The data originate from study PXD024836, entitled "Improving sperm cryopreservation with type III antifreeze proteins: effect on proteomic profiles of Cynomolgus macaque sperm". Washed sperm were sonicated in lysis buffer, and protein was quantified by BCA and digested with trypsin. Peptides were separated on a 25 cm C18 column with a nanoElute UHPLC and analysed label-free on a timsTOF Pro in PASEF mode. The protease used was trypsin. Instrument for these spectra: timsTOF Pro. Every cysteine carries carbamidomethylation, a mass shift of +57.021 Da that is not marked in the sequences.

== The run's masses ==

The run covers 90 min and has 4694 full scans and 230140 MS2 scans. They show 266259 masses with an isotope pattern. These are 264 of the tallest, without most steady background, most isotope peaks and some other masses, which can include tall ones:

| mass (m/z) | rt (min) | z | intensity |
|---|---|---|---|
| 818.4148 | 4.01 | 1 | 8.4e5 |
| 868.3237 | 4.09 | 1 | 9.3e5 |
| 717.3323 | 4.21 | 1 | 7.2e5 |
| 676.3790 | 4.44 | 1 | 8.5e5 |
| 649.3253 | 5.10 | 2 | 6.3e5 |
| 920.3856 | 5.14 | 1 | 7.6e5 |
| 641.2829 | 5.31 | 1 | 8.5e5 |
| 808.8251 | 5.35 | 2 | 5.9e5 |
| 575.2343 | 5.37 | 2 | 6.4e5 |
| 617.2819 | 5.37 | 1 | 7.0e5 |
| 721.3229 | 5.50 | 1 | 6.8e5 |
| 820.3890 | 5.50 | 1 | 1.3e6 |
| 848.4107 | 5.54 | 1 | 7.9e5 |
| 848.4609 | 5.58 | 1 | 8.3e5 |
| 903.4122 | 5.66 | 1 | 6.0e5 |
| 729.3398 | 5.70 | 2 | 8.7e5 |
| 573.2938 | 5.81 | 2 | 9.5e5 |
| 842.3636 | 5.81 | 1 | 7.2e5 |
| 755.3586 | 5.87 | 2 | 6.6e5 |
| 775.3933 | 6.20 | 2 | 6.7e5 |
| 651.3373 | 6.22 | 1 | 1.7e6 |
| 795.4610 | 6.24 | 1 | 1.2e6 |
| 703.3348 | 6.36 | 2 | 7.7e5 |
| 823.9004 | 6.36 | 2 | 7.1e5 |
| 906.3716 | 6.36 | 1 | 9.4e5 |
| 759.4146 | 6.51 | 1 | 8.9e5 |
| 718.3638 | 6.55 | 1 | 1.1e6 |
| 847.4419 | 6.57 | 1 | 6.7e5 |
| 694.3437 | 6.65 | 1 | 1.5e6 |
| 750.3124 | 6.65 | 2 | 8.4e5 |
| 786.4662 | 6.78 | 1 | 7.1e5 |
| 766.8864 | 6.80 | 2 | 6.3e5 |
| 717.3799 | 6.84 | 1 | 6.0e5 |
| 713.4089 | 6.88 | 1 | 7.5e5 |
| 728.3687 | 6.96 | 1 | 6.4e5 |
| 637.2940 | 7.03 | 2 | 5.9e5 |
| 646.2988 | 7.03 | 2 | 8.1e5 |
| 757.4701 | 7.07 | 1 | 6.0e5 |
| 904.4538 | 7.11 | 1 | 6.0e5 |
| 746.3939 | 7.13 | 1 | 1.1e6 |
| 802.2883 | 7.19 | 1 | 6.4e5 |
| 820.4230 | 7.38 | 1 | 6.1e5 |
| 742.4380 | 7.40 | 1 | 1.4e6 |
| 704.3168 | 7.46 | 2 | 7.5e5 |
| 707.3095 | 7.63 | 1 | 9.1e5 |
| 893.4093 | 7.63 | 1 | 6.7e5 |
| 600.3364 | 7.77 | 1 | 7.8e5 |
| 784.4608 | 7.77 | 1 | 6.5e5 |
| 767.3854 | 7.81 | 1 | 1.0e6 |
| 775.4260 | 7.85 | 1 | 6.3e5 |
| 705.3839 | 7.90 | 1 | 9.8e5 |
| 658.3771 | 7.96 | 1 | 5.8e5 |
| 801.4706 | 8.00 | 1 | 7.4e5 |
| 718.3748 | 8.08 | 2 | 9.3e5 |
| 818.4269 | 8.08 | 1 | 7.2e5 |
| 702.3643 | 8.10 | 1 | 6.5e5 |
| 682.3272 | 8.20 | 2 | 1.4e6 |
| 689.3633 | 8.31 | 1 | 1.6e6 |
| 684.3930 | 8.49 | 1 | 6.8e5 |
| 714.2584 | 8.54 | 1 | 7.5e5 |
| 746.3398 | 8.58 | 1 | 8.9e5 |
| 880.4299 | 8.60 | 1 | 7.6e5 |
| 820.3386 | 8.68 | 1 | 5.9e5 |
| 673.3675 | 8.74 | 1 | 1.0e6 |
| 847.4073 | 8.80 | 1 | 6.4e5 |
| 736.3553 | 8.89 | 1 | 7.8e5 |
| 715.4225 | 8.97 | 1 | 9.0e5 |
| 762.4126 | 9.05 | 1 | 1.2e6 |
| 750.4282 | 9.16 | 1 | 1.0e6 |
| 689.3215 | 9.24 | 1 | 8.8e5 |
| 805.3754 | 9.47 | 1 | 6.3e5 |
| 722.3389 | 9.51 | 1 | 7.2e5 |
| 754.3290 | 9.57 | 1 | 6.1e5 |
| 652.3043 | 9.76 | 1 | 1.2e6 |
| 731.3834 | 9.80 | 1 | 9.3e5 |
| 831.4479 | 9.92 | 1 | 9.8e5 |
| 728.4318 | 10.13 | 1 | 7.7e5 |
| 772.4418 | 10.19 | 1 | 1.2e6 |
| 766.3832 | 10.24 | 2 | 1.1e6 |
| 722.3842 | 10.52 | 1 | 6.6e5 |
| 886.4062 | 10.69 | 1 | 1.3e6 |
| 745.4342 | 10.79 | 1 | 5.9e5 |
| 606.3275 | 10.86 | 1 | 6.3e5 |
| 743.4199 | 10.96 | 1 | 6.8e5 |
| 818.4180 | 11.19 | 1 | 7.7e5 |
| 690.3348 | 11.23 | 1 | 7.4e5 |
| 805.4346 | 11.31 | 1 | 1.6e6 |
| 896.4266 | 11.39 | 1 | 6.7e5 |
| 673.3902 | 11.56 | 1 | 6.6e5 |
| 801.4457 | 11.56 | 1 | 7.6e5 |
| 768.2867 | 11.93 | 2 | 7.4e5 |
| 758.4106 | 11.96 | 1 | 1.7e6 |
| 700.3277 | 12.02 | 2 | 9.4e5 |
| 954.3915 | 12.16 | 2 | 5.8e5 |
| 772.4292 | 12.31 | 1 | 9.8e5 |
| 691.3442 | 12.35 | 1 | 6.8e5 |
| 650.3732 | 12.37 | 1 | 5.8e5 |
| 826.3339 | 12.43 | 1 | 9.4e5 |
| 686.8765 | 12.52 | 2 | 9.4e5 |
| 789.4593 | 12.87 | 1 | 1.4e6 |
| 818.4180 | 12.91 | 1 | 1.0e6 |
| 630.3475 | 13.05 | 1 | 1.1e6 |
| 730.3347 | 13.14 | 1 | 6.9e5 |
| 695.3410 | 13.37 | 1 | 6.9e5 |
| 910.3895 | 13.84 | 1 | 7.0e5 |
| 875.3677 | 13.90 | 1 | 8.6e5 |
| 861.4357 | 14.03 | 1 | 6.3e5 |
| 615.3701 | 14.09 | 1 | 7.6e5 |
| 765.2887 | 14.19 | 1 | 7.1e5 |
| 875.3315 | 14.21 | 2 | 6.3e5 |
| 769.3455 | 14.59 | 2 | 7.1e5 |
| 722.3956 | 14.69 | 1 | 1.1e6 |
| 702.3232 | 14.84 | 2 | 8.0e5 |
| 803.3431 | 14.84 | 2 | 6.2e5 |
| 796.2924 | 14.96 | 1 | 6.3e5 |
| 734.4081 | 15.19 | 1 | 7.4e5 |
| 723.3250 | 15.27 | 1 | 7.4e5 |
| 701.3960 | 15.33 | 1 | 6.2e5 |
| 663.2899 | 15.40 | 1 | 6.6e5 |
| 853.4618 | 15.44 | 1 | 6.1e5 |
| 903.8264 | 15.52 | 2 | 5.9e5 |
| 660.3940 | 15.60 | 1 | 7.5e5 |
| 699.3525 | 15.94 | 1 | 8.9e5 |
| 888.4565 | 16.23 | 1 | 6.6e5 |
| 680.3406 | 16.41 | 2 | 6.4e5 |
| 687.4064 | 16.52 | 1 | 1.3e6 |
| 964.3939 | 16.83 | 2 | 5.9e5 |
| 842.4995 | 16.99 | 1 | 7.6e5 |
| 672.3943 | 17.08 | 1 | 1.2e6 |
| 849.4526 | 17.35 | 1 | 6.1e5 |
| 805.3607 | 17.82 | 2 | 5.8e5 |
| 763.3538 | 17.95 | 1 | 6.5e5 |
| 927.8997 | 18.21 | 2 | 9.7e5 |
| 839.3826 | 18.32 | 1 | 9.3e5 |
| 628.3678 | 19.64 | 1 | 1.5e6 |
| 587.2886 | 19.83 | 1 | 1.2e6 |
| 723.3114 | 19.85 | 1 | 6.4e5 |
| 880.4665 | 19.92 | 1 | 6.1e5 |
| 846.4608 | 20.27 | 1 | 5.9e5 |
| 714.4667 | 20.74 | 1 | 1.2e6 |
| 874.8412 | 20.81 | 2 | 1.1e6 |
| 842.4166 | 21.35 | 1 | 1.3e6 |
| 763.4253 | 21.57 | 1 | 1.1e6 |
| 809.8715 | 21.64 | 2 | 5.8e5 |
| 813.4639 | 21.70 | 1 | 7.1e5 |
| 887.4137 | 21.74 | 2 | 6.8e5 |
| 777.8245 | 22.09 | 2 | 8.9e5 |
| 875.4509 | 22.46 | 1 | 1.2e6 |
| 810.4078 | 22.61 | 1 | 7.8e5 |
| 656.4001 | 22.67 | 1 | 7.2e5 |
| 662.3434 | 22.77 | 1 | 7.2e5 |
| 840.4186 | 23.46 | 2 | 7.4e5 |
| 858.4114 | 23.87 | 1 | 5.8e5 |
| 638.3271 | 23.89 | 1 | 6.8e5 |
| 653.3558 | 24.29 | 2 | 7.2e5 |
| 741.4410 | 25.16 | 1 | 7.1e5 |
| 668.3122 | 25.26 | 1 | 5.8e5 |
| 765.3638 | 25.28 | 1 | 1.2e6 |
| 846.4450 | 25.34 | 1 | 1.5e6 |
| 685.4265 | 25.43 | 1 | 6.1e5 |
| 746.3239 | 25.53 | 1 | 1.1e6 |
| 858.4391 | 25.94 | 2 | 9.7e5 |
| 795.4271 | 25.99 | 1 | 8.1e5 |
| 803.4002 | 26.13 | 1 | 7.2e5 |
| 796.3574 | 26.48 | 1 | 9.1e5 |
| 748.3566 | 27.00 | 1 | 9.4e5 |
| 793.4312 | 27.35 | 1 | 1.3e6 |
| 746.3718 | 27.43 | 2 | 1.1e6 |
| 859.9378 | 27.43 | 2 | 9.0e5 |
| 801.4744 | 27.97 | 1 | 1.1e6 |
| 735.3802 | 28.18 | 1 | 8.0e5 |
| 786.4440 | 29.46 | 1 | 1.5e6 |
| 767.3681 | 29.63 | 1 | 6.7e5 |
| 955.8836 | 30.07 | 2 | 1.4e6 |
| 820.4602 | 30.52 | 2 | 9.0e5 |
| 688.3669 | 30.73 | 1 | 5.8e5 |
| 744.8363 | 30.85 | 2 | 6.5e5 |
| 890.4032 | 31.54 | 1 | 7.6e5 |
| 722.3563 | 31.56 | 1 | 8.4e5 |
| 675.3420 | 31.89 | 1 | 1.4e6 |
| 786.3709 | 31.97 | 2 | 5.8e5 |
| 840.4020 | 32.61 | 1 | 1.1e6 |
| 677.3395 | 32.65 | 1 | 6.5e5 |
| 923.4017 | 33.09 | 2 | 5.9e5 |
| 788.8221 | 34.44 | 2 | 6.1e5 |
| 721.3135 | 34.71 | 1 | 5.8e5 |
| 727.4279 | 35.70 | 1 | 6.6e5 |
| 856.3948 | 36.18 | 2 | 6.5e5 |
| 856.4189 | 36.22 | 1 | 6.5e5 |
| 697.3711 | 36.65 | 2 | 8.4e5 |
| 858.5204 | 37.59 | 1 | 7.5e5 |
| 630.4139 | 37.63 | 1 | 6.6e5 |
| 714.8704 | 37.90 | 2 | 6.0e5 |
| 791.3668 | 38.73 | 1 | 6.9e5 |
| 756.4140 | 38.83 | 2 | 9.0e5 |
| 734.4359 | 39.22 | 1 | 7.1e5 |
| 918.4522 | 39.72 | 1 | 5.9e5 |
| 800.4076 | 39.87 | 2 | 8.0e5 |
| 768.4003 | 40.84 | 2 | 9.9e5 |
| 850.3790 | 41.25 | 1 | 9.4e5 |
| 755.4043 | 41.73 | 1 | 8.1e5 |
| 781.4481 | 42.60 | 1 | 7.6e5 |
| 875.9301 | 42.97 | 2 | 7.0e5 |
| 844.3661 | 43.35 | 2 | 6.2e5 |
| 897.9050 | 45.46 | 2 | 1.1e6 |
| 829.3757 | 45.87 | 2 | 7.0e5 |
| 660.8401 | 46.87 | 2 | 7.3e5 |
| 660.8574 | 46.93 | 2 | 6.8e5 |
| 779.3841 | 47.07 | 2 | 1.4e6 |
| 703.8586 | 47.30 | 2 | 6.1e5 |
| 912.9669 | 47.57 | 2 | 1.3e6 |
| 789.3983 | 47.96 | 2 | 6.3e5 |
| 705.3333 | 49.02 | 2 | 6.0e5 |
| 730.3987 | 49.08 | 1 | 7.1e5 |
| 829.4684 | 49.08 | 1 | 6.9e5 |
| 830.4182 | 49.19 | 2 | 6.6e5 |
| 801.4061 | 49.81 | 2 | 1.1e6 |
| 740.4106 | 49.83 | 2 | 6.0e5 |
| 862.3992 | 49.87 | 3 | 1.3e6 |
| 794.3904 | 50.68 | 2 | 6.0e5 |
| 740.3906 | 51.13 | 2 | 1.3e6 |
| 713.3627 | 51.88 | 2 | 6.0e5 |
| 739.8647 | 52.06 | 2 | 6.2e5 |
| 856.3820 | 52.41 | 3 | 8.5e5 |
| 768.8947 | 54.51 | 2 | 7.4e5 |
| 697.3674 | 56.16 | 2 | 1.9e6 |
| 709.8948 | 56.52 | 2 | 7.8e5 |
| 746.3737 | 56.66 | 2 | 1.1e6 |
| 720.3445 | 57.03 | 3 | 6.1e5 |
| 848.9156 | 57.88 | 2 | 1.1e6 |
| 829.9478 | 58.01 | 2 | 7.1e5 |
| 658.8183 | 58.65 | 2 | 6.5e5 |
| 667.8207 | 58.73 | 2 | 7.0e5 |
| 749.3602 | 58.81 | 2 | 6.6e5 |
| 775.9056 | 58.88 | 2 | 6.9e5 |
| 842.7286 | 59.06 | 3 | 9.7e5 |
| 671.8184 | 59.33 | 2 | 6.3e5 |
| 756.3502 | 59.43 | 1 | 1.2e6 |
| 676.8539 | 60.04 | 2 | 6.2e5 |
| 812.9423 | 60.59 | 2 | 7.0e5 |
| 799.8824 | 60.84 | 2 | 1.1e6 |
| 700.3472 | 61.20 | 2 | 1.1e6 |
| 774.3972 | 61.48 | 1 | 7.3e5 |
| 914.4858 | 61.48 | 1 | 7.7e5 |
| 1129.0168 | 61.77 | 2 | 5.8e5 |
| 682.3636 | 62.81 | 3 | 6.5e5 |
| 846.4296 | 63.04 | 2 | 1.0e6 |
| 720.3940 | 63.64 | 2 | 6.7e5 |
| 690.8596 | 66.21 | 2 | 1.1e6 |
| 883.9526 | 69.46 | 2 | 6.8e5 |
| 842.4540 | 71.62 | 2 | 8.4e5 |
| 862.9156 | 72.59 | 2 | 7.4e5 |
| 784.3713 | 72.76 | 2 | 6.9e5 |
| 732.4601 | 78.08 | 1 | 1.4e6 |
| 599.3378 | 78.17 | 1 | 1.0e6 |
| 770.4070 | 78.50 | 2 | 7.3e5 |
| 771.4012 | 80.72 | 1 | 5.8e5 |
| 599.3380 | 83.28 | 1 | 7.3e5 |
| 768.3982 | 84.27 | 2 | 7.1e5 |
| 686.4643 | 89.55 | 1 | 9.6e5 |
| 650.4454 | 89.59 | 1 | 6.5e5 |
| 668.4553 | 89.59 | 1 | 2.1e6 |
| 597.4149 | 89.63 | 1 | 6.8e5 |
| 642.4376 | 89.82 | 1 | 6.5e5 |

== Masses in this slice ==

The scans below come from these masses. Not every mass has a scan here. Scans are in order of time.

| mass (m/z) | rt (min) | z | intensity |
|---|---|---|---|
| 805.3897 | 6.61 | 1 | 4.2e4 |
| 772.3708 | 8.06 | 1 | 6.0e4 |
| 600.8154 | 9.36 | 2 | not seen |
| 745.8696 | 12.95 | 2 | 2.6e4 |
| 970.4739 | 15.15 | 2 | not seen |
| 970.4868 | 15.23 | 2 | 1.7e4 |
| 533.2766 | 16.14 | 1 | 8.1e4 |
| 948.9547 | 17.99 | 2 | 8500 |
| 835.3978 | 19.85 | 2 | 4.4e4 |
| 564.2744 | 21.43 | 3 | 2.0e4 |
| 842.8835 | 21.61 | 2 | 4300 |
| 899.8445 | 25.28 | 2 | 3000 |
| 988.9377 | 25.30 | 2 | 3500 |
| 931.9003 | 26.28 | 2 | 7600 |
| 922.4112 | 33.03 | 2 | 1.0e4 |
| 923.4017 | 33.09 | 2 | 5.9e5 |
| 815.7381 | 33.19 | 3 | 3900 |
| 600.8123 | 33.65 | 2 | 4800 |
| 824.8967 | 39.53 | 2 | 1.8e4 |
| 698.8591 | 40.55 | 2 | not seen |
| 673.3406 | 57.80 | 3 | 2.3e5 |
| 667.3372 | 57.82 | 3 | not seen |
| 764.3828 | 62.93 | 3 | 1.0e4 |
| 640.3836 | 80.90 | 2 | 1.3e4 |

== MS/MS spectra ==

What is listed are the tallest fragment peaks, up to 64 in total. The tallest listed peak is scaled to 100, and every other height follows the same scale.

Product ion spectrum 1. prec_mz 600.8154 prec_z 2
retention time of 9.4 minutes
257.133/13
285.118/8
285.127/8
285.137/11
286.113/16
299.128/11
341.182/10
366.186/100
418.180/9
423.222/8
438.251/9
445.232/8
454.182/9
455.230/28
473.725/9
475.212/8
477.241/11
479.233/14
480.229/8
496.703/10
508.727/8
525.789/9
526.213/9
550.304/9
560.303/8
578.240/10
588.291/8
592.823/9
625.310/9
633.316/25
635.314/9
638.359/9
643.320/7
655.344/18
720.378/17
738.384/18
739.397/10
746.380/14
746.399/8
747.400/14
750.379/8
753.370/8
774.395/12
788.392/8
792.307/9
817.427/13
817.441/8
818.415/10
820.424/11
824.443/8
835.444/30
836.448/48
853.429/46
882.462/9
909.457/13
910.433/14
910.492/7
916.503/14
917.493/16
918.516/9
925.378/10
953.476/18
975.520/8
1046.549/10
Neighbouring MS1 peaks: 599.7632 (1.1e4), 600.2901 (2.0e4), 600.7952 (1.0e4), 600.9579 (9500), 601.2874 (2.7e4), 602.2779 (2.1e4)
Matched peaks:
* 633.316 = y6
* 746.399 = y7
* 817.441 = y8
* 916.503 = y9
* 655.344 = b6
* 738.384 = b7
* 953.476 = b9
* 477.241 = b9(2+)
* 1046.549 = y10-17
* 366.186 = b3-18
* 550.304 = b5-18
* 720.378 = b7-18
* 285.118 = internal ST(-18.01)N
Proposed sequence: HFVALST(-18.01)NTTK
Conf.: 0.55
Could also be: HFVALSTNT(-18.01)TK [0.20]; HFVALS(-18.01)TNTTK [0.10]
Positional isomers that this scan does not fully resolve.

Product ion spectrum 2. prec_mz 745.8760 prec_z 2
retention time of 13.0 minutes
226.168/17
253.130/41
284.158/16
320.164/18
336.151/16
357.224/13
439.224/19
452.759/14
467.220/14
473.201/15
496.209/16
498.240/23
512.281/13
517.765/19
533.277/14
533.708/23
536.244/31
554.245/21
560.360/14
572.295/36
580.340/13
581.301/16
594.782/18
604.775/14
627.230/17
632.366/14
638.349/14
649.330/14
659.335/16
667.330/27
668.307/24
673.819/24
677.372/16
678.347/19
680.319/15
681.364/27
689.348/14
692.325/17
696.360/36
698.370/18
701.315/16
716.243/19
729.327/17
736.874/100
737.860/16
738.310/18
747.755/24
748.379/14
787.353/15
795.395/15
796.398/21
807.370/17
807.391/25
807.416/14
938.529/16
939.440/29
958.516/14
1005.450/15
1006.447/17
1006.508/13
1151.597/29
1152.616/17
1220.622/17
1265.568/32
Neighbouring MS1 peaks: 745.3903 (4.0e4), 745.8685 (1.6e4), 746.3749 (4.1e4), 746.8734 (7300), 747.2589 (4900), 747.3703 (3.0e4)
Matched peaks:
* 253.130 = y2
* 439.224 = y4
* 696.360 = y7
* 581.301 = y11(2+)
* 681.364 = y13(2+)
* 467.220 = b4
* 554.245 = b5
* 667.330 = b6
* 795.395 = b7
* 939.440 = b9
* 1151.597 = b11
* 678.347 = y7-18
* 807.391 = y8-17
* 1006.508 = y10-18
* 572.295 = y11-18(2+)
* 536.244 = b5-18
* 649.330 = b6-18
* 517.765 = b10-18(2+)
* 1220.622 = b12-18
* 659.335 = b13-18(2+)
* 736.874 = p-18(2+)
* 284.158 = internal VSP
Proposed sequence: ESIHSIQGSIVSPH
Conf.: 0.99

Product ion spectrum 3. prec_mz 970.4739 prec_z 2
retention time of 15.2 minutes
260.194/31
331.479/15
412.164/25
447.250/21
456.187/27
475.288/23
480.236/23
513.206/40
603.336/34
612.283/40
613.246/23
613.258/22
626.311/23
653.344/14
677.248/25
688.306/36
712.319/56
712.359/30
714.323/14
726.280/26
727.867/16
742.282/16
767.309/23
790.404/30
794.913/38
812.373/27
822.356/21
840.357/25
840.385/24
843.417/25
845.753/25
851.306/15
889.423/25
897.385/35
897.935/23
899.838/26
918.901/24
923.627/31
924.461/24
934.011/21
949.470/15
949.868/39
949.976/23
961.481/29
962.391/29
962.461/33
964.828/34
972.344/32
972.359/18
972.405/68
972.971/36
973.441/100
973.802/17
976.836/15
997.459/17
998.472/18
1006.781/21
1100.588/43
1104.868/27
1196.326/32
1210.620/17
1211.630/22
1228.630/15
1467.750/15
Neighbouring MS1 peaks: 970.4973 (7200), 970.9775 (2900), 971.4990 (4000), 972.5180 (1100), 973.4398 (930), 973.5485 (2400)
Matched peaks:
* 260.194 = y2
* 475.288 = y4
* 603.336 = y5
* 1100.588 = y10
* 1228.630 = y11
* 613.258 = b6
* 712.319 = b7
* 840.385 = b8
* 1210.620 = y11-18
* 1211.630 = y11-17
* 1467.750 = y14-18
* 822.356 = b8-18
* 961.481 = p-18(2+)
Proposed sequence: TSEHGTVQPGETIQSQIK
Conf.: 0.65

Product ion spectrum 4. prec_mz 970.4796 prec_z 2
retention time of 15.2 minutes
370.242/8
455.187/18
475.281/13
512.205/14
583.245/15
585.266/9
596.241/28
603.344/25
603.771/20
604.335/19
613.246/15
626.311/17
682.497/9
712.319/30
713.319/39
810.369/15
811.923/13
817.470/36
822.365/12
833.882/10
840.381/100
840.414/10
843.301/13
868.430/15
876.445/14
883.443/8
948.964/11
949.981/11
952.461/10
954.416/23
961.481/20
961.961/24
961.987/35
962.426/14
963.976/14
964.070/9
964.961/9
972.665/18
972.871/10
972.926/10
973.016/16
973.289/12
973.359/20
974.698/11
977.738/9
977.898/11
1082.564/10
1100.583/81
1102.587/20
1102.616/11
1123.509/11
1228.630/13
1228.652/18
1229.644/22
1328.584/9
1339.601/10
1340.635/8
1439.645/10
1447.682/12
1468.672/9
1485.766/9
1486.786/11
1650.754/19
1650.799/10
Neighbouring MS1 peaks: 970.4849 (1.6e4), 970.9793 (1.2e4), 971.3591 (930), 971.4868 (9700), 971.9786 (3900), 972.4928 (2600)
Matched peaks:
* 475.281 = y4
* 603.344 = y5
* 817.470 = y7
* 1100.583 = y10
* 1228.652 = y11
* 1485.766 = y14
* 811.923 = y15(2+)
* 876.445 = y16(2+)
* 455.187 = b4
* 512.205 = b5
* 613.246 = b6
* 712.319 = b7
* 840.381 = b8
* 1123.509 = b11
* 370.242 = y3-18
* 1082.564 = y10-18
* 822.365 = b8-18
* 603.771 = b12-18(2+)
* 1447.682 = b14-18
* 961.481 = p-18(2+)
* 961.987 = p-17(2+)
* 626.311 = internal PGETIQ
Proposed sequence: TSEHGTVQPGETIQSQIK
Conf.: 0.99

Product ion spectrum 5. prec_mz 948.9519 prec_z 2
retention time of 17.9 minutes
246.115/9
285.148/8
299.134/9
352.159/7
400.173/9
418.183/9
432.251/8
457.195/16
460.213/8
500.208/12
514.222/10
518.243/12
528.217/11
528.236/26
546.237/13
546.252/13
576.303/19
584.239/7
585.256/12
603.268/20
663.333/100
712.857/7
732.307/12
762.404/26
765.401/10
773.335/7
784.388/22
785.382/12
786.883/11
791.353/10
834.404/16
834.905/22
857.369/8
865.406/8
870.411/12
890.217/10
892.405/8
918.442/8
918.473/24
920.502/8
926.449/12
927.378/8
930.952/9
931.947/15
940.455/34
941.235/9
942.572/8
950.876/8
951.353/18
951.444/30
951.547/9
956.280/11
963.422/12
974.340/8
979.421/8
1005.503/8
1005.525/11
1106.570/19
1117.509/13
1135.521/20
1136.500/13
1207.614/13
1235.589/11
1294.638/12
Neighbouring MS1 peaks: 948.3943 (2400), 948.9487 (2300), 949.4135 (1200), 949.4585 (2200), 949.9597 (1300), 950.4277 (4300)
Matched peaks:
* 432.251 = y4
* 576.303 = y6
* 663.333 = y7
* 762.404 = y8
* 1005.525 = y11
* 1106.570 = y12
* 1207.614 = y13
* 1294.638 = y14
* 834.404 = y19(2+)
* 418.183 = b5
* 546.252 = b7
* 603.268 = b8
* 791.353 = b10
* 892.405 = b11
* 979.421 = b12
* 1135.521 = b14
* 400.173 = b5-18
* 457.195 = b6-18
* 528.236 = b7-18
* 585.256 = b8-18
* 773.335 = b10-18
* 1117.509 = b14-18
* 940.455 = p-17(2+)
* 834.905 = y19(2+) isotope
Proposed sequence: SAATSGAGSTTSGVVSGSLGSR
Conf.: 0.99

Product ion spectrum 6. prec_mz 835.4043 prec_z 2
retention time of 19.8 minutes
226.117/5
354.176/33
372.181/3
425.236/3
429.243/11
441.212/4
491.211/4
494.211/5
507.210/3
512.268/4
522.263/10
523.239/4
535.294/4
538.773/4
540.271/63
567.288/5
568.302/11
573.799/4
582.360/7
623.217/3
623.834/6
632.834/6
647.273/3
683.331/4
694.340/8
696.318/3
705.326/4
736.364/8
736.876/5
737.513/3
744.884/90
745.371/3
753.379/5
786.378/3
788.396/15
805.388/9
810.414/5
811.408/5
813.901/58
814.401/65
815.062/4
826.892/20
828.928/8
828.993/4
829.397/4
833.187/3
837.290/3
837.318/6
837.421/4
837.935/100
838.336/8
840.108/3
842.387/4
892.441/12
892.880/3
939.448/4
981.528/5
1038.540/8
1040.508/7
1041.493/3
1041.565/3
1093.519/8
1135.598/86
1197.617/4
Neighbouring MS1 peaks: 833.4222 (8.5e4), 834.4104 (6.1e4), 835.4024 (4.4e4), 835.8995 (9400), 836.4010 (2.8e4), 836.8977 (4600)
Matched peaks:
* 567.288 = y4
* 810.414 = y7
* 939.448 = y8
* 1040.508 = y9
* 736.364 = y6-17
* 842.387 = b7-18
* 826.892 = p-17(2+)
Proposed sequence: K(+43.01)DQSKTEGSVCLFK
Conf.: 0.20
Could also be: KDQSK(+43.01)TEGSVCLFK [0.20]
Positional isomers that this scan does not fully resolve.

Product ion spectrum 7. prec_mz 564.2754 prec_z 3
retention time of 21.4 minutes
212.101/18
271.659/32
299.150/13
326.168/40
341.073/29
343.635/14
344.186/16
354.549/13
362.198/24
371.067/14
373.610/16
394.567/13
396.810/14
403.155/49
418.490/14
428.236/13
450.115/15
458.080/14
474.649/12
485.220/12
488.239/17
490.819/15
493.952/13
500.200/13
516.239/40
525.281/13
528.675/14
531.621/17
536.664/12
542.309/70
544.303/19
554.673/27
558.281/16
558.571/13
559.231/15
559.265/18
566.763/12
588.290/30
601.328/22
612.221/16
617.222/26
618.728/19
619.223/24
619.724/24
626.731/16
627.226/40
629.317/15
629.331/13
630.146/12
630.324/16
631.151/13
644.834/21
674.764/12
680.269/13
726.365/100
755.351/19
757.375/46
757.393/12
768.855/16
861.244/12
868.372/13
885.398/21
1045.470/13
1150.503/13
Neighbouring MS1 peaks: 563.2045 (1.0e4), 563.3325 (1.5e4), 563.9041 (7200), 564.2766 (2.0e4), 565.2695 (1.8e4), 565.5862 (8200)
Matched peaks:
* 542.309 = y4
* 271.659 = y4(2+)
* 588.290 = y9(2+)
* 644.834 = y10(2+)
* 726.365 = y11(2+)
* 403.155 = b3
* 516.239 = b4
* 629.331 = b5
* 757.375 = b6
* 428.236 = y3-17
* 525.281 = y4-17
* 1045.470 = y8-17
* 212.101 = a2
* 601.328 = a5
Proposed sequence: QE(-18.01)YLLQYNDPNRR
Conf.: 0.90

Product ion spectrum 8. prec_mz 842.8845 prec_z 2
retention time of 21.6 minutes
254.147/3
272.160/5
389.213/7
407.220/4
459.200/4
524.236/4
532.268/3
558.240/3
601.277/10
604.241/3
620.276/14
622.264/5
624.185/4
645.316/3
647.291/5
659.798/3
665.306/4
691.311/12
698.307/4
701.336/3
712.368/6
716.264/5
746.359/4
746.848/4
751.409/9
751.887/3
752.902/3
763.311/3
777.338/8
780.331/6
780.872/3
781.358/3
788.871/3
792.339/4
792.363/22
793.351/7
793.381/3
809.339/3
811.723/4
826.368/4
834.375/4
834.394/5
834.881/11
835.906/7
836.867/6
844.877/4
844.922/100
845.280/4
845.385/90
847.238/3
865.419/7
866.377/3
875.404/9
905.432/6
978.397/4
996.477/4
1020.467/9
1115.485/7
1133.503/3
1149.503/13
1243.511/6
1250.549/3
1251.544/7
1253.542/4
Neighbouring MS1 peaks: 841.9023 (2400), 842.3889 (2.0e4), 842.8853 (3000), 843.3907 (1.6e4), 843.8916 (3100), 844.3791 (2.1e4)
Matched peaks:
* 620.276 = y5
* 691.311 = y6
* 792.363 = y7
* 905.432 = y8
* 1020.467 = y9
* 1149.503 = y10
* 1250.549 = y11
* 272.160 = b3
* 665.306 = b6
* 780.331 = b7
* 698.307 = y12-18(2+)
* 777.338 = y14-18(2+)
* 254.147 = b3-18
* 647.291 = b6-18
* 875.404 = b8-18
* 834.375 = p-17(2+)
* 459.200 = internal TEDI
Proposed sequence: LGTYTEDITACGQQK
Conf.: 0.99

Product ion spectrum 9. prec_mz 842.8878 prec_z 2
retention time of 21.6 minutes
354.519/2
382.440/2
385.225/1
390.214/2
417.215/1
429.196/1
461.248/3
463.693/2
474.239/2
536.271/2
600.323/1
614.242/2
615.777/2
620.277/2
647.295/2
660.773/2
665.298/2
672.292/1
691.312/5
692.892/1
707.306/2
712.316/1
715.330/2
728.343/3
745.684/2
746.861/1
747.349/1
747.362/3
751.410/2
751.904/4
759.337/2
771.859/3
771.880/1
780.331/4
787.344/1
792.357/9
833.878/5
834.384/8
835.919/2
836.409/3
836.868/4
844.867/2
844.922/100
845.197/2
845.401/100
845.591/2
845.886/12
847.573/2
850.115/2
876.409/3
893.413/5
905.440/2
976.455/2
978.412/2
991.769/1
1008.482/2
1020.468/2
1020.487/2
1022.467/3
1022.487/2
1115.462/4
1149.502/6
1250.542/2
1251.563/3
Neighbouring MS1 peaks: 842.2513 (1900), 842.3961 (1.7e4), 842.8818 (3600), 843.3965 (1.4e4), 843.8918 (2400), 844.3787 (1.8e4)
Same precursor as scan 8 and at about the same time. Recurring here: scan 8's b7, y5, y6, y7, y8, y9, y10 and y11.
Matched peaks:
* 620.277 = y5
* 691.312 = y6
* 792.357 = y7
* 905.440 = y8
* 1020.468 = y9
* 1149.502 = y10
* 1250.542 = y11
* 707.306 = y12(2+)
* 536.271 = b5
* 665.298 = b6
* 780.331 = b7
* 893.413 = b8
* 417.215 = b4-18
* 647.295 = b6-18
* 976.455 = b9-18
* 833.878 = p-18(2+)
* 834.384 = p-17(2+)
Proposed sequence: LGTYTEDITACGQQK
Conf.: 0.99

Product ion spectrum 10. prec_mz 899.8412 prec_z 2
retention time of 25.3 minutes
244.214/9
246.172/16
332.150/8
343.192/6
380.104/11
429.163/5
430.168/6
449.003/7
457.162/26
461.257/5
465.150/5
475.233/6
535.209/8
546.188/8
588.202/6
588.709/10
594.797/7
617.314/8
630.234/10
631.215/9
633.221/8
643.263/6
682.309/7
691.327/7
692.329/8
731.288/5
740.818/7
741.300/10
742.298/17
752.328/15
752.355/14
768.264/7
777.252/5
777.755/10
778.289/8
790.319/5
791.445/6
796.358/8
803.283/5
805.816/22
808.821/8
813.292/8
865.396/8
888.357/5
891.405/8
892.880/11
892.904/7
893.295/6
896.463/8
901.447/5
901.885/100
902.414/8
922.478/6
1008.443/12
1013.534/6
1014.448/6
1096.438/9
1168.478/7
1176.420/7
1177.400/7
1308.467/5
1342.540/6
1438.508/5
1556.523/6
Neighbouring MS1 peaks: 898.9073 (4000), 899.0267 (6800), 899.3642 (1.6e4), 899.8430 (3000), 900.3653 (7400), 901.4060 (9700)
Matched peaks:
* 752.328 = y6
* 1008.443 = y8
* 1168.478 = y9
* 1342.540 = y11
* 805.816 = y13(2+)
* 457.162 = b4
* 1176.420 = b10
* 588.709 = b10(2+)
* 1438.508 = b12
* 343.192 = y3-18
* 731.288 = y12-18(2+)
* 768.264 = b13-18(2+)
Proposed sequence: GMMHSSCQQEMMDVK
Conf.: 0.99

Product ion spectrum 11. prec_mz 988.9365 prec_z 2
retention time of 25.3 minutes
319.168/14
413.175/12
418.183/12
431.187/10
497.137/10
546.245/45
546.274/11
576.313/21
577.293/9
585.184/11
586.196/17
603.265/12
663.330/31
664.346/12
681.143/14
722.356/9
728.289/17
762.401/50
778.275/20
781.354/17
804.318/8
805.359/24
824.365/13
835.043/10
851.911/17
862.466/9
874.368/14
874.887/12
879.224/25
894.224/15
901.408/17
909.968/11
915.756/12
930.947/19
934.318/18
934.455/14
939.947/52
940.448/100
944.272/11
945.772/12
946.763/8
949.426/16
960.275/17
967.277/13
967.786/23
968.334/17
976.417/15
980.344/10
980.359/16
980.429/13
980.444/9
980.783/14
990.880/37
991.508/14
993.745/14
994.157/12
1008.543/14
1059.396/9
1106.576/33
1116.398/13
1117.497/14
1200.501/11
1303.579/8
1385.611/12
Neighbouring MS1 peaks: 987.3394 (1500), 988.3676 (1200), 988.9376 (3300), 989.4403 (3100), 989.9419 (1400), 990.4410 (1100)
Matched peaks:
* 319.168 = y3
* 576.313 = y6
* 663.330 = y7
* 762.401 = y8
* 1106.576 = y12
* 418.183 = b5
* 546.245 = b7
* 603.265 = b8
* 1059.396 = b12
* 1116.398 = b13
* 901.408 = y20-17(2+)
* 874.368 = b11-98
* 1117.497 = b14-98
* 1303.579 = b16-98
* 939.947 = p-98(2+)
* 980.444 = p-17(2+)
* 940.448 = p-98(2+) isotope
Proposed sequence: SAATSGAGS(+79.97)TTSGVVSGSLGSR
Conf.: 0.45
Could also be: SAATSGAGST(+79.97)TSGVVSGSLGSR [0.30]; SAATSGAGSTTS(+79.97)GVVSGSLGSR [0.10]
Positional isomers that this scan does not fully resolve.

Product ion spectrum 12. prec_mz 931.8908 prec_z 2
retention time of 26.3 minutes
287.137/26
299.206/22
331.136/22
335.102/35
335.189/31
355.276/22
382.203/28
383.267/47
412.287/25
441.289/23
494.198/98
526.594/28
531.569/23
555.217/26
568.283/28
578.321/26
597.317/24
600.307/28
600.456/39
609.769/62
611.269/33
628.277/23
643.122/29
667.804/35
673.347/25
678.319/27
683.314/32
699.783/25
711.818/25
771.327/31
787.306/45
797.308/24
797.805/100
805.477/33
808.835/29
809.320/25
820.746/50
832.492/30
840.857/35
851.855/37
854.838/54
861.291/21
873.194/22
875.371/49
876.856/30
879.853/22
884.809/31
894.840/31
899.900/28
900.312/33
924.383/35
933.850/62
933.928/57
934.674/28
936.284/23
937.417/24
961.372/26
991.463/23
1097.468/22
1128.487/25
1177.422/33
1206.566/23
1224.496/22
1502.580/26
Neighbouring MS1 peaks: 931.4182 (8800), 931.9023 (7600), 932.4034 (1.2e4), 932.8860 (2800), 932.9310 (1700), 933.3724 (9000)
Matched peaks: no ion series assigned
Proposed sequence: no confident match

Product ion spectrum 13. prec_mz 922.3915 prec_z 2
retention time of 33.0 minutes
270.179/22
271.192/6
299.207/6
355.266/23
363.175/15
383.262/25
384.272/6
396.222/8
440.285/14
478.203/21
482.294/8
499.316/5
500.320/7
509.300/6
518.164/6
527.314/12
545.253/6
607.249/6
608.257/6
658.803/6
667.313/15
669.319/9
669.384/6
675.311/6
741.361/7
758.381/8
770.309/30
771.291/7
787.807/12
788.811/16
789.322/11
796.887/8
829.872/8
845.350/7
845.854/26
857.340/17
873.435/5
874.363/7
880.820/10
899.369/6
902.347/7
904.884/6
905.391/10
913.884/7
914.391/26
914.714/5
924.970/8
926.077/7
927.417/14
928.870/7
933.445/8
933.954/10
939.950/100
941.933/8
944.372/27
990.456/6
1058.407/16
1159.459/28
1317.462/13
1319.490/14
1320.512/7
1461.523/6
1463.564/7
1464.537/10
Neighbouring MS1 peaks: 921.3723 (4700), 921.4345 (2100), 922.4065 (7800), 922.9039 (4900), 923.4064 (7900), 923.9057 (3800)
Matched peaks:
* 1317.462 = y11
* 1461.523 = y13
* 787.807 = y14(2+)
* 270.179 = b3
* 383.262 = b4
* 440.285 = b5
* 527.314 = b6
* 509.300 = b6-18
* 355.266 = a4
* 499.316 = a6
* 913.884 = p-17(2+)
Proposed sequence: VGLIGSCT(-18.01)NSSYEDM(+15.99)GR
Conf.: 0.10
Could also be: VGLIGSCTNSSYED(-18.01)M(+15.99)GR [0.05]; VGLIGSCTNSS(-18.01)YEDM(+15.99)GR [0.05]; VGLIGSCTNS(-18.01)SYEDM(+15.99)GR [0.05]
Positional isomers that this scan does not fully resolve.

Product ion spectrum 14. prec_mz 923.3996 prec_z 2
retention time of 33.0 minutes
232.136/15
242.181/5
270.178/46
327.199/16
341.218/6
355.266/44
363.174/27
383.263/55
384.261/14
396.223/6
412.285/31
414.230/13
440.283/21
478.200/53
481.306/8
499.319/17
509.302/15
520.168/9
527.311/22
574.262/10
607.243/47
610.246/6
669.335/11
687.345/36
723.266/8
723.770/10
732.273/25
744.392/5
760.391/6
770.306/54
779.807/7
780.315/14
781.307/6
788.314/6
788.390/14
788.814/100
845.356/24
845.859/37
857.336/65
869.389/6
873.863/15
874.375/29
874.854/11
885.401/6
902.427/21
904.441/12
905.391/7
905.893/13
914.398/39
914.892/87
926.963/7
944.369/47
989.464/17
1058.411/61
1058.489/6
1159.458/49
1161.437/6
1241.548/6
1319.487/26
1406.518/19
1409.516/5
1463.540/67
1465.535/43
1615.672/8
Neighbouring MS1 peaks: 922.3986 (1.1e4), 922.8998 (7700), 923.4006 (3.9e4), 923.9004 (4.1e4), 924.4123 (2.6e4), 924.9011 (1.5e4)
Matched peaks:
* 232.136 = y2
* 363.174 = y3
* 478.200 = y4
* 607.243 = y5
* 770.306 = y6
* 857.336 = y7
* 944.369 = y8
* 1058.411 = y9
* 1159.458 = y10
* 1319.487 = y11
* 1406.518 = y12
* 1463.540 = y13
* 732.273 = y13(2+)
* 788.814 = y14(2+)
* 845.356 = y15(2+)
* 873.863 = y16(2+)
* 270.178 = b3
* 383.263 = b4
* 440.283 = b5
* 527.311 = b6
* 687.345 = b7
* 788.390 = b8
* 902.427 = b9
* 989.464 = b10
* 723.266 = y13-18(2+)
* 779.807 = y14-18(2+)
* 509.302 = b6-18
* 669.335 = b7-18
* 885.401 = b9-17
* 1058.489 = b11-18
* 242.181 = a3
* 355.266 = a4
* 412.285 = a5
* 499.319 = a6
* 760.391 = a8
* 914.398 = p-18(2+)
* 914.892 = p-17(2+)
* 341.218 = internal GLIG
* 723.770 = y13-18(2+) isotope
* 845.859 = y15(2+) isotope
Proposed sequence: VGLIGSCTNSSYEDMGR
Conf.: 0.99

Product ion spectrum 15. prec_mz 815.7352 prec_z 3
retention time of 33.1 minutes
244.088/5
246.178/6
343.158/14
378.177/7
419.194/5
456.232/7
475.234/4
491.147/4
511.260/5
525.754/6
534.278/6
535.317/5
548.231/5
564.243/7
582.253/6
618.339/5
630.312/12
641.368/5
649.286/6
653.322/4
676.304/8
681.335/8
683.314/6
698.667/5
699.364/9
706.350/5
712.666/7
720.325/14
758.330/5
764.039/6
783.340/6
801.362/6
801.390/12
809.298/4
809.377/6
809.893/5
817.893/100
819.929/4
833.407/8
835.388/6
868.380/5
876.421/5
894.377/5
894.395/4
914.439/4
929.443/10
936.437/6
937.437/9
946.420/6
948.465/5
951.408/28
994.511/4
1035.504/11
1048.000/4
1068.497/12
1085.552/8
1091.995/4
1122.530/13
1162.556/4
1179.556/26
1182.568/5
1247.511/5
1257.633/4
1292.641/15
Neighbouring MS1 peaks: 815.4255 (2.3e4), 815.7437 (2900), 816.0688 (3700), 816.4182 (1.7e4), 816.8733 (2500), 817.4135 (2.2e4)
Matched peaks:
* 246.178 = y2
* 618.339 = y5
* 876.421 = y7
* 1068.497 = y18(2+)
* 712.666 = y18(3+)
* 535.317 = b5
* 1085.552 = b9
* 914.439 = b16(2+)
* 929.443 = y8-18
* 534.278 = b9-18(2+)
* 1091.995 = b19-17(2+)
Proposed sequence: IPVPQDK(+43.01)YTAQVDAEEKEDVK
Conf.: 0.30

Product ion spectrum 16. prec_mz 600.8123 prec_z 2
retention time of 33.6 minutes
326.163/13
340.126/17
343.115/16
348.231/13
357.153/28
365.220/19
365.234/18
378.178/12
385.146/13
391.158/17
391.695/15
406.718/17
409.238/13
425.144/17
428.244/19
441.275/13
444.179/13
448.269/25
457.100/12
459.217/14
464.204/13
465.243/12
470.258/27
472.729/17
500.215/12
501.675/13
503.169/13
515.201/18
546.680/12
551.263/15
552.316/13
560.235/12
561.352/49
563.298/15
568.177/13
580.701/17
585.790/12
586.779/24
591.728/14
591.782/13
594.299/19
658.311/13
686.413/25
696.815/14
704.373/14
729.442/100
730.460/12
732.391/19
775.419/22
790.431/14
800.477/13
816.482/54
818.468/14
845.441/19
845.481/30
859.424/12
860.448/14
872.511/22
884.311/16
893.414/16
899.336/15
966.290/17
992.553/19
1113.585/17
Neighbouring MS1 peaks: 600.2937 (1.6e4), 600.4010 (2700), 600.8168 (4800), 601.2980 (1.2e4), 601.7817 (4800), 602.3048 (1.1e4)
Matched peaks:
* 448.269 = y4
* 561.352 = y5
* 729.442 = y7
* 365.234 = y7(2+)
* 816.482 = y8
* 1113.585 = y10
* 385.146 = b3
* 357.153 = a3
Proposed sequence: SQ(-17.03)WSPALTISK
Conf.: 0.40

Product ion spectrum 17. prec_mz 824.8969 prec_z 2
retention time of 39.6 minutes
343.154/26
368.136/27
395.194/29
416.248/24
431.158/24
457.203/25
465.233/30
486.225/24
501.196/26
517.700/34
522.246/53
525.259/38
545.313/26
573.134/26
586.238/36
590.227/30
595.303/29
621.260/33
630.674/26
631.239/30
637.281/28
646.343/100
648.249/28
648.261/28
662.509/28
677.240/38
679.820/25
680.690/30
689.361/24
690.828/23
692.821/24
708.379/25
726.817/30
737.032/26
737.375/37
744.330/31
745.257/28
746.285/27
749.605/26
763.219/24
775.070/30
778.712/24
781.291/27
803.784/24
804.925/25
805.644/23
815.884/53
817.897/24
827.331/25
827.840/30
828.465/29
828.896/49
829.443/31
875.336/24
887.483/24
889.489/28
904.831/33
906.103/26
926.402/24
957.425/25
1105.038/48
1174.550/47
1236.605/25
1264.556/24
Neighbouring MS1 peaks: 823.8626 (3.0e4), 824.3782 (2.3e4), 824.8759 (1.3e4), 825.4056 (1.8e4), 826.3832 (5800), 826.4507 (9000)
Matched peaks:
* 545.313 = y4
* 646.343 = y5
* 887.483 = y7
* 648.261 = b6
* 631.239 = b6-17
* 815.884 = p-18(2+)
Proposed sequence: AGDQFENQLTEQLR
Conf.: 0.40

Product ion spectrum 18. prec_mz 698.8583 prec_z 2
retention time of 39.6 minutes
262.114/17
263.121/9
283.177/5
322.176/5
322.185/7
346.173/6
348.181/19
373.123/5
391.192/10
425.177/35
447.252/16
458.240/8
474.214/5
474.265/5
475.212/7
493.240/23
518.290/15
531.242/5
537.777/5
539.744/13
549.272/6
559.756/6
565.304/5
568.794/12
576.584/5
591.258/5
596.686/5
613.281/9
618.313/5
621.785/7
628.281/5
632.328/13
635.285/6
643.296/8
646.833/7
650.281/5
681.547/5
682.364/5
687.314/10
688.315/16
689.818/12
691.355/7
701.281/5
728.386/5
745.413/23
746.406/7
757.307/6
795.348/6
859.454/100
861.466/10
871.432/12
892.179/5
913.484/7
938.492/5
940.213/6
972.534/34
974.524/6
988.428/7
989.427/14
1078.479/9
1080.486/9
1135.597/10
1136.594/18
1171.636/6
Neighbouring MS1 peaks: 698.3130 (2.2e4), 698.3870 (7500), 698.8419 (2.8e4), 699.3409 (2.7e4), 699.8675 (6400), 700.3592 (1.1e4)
Matched peaks:
* 348.181 = y3
* 447.252 = y4
* 518.290 = y5
* 632.328 = y6
* 745.413 = y7
* 859.454 = y8
* 972.534 = y9
* 1135.597 = y10
* 262.114 = b2
* 425.177 = b3
* 728.386 = y7-17
* 391.192 = internal NYI
Proposed sequence: FNYINLNAVSNK
Conf.: 0.99

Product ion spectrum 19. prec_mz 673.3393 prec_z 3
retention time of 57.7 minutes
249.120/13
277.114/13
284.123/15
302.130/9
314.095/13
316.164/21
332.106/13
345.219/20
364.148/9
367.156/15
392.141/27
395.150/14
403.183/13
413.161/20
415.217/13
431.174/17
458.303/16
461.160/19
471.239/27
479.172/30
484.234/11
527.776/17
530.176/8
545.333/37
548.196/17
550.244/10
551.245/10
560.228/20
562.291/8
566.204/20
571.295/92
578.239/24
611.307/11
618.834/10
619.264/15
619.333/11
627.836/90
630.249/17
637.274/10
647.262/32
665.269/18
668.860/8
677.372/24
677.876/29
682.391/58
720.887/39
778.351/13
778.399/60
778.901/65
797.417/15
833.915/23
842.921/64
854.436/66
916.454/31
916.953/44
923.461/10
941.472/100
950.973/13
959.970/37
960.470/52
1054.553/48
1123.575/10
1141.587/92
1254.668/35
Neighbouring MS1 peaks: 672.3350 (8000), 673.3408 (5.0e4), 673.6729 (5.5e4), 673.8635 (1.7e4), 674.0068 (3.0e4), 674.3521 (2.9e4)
Matched peaks:
* 345.219 = y3
* 458.303 = y4
* 545.333 = y5
* 682.391 = y6
* 797.417 = y7
* 854.436 = y8
* 941.472 = y9
* 471.239 = y9(2+)
* 1054.553 = y10
* 527.776 = y10(2+)
* 1141.587 = y11
* 571.295 = y11(2+)
* 1254.668 = y12
* 627.836 = y12(2+)
* 677.372 = y13(2+)
* 720.887 = y14(2+)
* 778.399 = y15(2+)
* 842.921 = y16(2+)
* 916.454 = y17(2+)
* 611.307 = y17(3+)
* 959.970 = y18(2+)
* 578.239 = b5
* 665.269 = b6
* 923.461 = y9-18
* 1123.575 = y11-18
* 562.291 = y11-18(2+)
* 618.834 = y12-18(2+)
* 668.860 = y13-17(2+)
* 833.915 = y16-18(2+)
* 316.164 = b3-18
* 560.228 = b5-18
* 647.262 = b6-18
* 550.244 = a5
* 637.274 = a6
* 249.120 = internal FE-28
* 277.114 = internal FE
* 284.123 = internal DSV-18
* 302.130 = internal DSV
* 314.095 = internal EDS-18
* 332.106 = internal EDS
* 364.148 = internal SFE
* 392.141 = internal FED
* 415.217 = internal DSVI
* 431.174 = internal EDSV
* 479.172 = internal SFED
* 619.333 = y12-18(2+) isotope
* 677.876 = y13(2+) isotope
* 778.901 = y15(2+) isotope
* 916.953 = y17(2+) isotope
* 960.470 = y18(2+) isotope
Proposed sequence: VSFEDSVISLSGDHSIIGR
Conf.: 0.99

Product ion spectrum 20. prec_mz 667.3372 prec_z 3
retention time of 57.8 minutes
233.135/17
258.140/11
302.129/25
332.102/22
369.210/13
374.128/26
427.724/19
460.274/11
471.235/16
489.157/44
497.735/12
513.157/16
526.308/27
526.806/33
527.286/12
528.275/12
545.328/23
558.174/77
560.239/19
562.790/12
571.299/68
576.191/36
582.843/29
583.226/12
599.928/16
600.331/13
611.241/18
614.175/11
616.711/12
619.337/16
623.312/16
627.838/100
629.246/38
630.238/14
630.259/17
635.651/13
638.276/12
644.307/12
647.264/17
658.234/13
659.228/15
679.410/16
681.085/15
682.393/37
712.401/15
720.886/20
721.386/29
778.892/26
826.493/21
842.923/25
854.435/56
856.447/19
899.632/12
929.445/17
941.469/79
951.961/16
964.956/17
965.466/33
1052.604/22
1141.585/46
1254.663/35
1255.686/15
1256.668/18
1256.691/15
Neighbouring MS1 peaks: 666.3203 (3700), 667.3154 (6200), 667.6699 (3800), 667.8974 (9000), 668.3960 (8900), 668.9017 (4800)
Matched peaks:
* 545.328 = y5
* 682.393 = y6
* 854.435 = y8
* 427.724 = y8(2+)
* 941.469 = y9
* 471.235 = y9(2+)
* 1141.585 = y11
* 571.299 = y11(2+)
* 1254.663 = y12
* 627.838 = y12(2+)
* 720.886 = y14(2+)
* 842.923 = y16(2+)
* 560.239 = b5
* 647.264 = b6
* 562.790 = y11-17(2+)
* 619.337 = y12-17(2+)
* 629.246 = b6-18
* 258.140 = internal LSG
* 302.129 = internal DSV
* 721.386 = y14(2+) isotope
Proposed sequence: VS(-18.01)FEDSVISLSGDHSIIGR
Conf.: 0.35

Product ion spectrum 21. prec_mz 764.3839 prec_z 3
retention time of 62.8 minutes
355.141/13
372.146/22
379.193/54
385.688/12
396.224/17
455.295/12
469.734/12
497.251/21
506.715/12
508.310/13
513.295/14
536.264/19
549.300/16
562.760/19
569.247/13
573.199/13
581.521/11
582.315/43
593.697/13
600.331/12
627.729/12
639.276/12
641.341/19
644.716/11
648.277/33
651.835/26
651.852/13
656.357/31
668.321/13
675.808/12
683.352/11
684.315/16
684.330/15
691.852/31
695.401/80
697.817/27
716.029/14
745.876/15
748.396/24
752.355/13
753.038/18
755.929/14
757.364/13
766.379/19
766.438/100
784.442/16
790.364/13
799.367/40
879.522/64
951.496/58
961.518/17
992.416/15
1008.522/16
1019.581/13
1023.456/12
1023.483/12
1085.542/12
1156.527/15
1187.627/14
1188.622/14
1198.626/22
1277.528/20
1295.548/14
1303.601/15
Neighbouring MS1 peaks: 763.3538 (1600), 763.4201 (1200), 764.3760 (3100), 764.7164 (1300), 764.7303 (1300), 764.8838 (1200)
Matched peaks: no ion series assigned
Proposed sequence: unidentified

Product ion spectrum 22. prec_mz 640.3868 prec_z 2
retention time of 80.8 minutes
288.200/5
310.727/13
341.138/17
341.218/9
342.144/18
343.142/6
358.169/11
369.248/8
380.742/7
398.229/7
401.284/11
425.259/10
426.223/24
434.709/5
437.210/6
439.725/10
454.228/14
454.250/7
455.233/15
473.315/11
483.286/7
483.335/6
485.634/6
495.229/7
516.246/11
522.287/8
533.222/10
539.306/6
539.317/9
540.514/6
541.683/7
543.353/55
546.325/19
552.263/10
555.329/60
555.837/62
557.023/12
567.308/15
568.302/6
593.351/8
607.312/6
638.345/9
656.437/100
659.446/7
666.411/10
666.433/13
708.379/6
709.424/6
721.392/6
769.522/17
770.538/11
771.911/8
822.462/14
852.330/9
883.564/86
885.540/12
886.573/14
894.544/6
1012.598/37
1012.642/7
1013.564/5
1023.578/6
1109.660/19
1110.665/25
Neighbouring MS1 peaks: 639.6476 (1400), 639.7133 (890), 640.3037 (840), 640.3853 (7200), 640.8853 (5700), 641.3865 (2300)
Matched peaks:
* 288.200 = y2
* 401.284 = y3
* 543.353 = y5
* 656.437 = y6
* 769.522 = y7
* 883.564 = y8
* 1012.598 = y9
* 1109.660 = y10
* 555.329 = y10(2+)
* 546.325 = y10-18(2+)
* 607.312 = b6-17
* 341.218 = internal NLI
* 369.248 = internal LIAA
* 454.228 = internal IPEN
* 567.308 = internal PENLI
* 638.345 = internal PENLIA
* 1110.665 = y10 isotope
Proposed sequence: GIPENLIAALLR
Conf.: 0.99

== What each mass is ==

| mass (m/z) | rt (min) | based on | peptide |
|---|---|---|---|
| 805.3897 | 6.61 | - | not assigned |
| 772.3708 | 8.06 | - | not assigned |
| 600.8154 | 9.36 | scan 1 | HFVALST(-18.01)NTTK (site uncertain) |
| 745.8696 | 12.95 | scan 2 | ESIHSIQGSIVSPH |
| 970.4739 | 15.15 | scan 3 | TSEHGTVQPGETIQSQIK (uncertain) |
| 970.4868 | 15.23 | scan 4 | TSEHGTVQPGETIQSQIK |
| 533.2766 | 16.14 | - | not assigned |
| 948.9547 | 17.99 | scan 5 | SAATSGAGSTTSGVVSGSLGSR |
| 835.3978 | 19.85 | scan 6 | K(+43.01)DQSKTEGSVCLFK (only a guess) |
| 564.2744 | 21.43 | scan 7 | QE(-18.01)YLLQYNDPNRR |
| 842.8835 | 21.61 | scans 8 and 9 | LGTYTEDITACGQQK |
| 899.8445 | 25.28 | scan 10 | GMMHSSCQQEMMDVK |
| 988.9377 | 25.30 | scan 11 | SAATSGAGS(+79.97)TTSGVVSGSLGSR (site uncertain) |
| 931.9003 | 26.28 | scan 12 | not assigned |
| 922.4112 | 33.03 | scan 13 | VGLIGSCT(-18.01)NSSYEDM(+15.99)GR (only a guess) |
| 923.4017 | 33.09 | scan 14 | VGLIGSCTNSSYEDMGR |
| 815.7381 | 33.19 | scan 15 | IPVPQDK(+43.01)YTAQVDAEEKEDVK (only a guess) |
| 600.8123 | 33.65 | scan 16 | SQ(-17.03)WSPALTISK (only a guess) |
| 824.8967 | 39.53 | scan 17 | AGDQFENQLTEQLR (only a guess) |
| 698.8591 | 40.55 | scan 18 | FNYINLNAVSNK |
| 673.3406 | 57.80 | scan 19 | VSFEDSVISLSGDHSIIGR |
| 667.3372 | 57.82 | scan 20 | VS(-18.01)FEDSVISLSGDHSIIGR (only a guess) |
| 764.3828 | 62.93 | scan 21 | not assigned |
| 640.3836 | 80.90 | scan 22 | GIPENLIAALLR |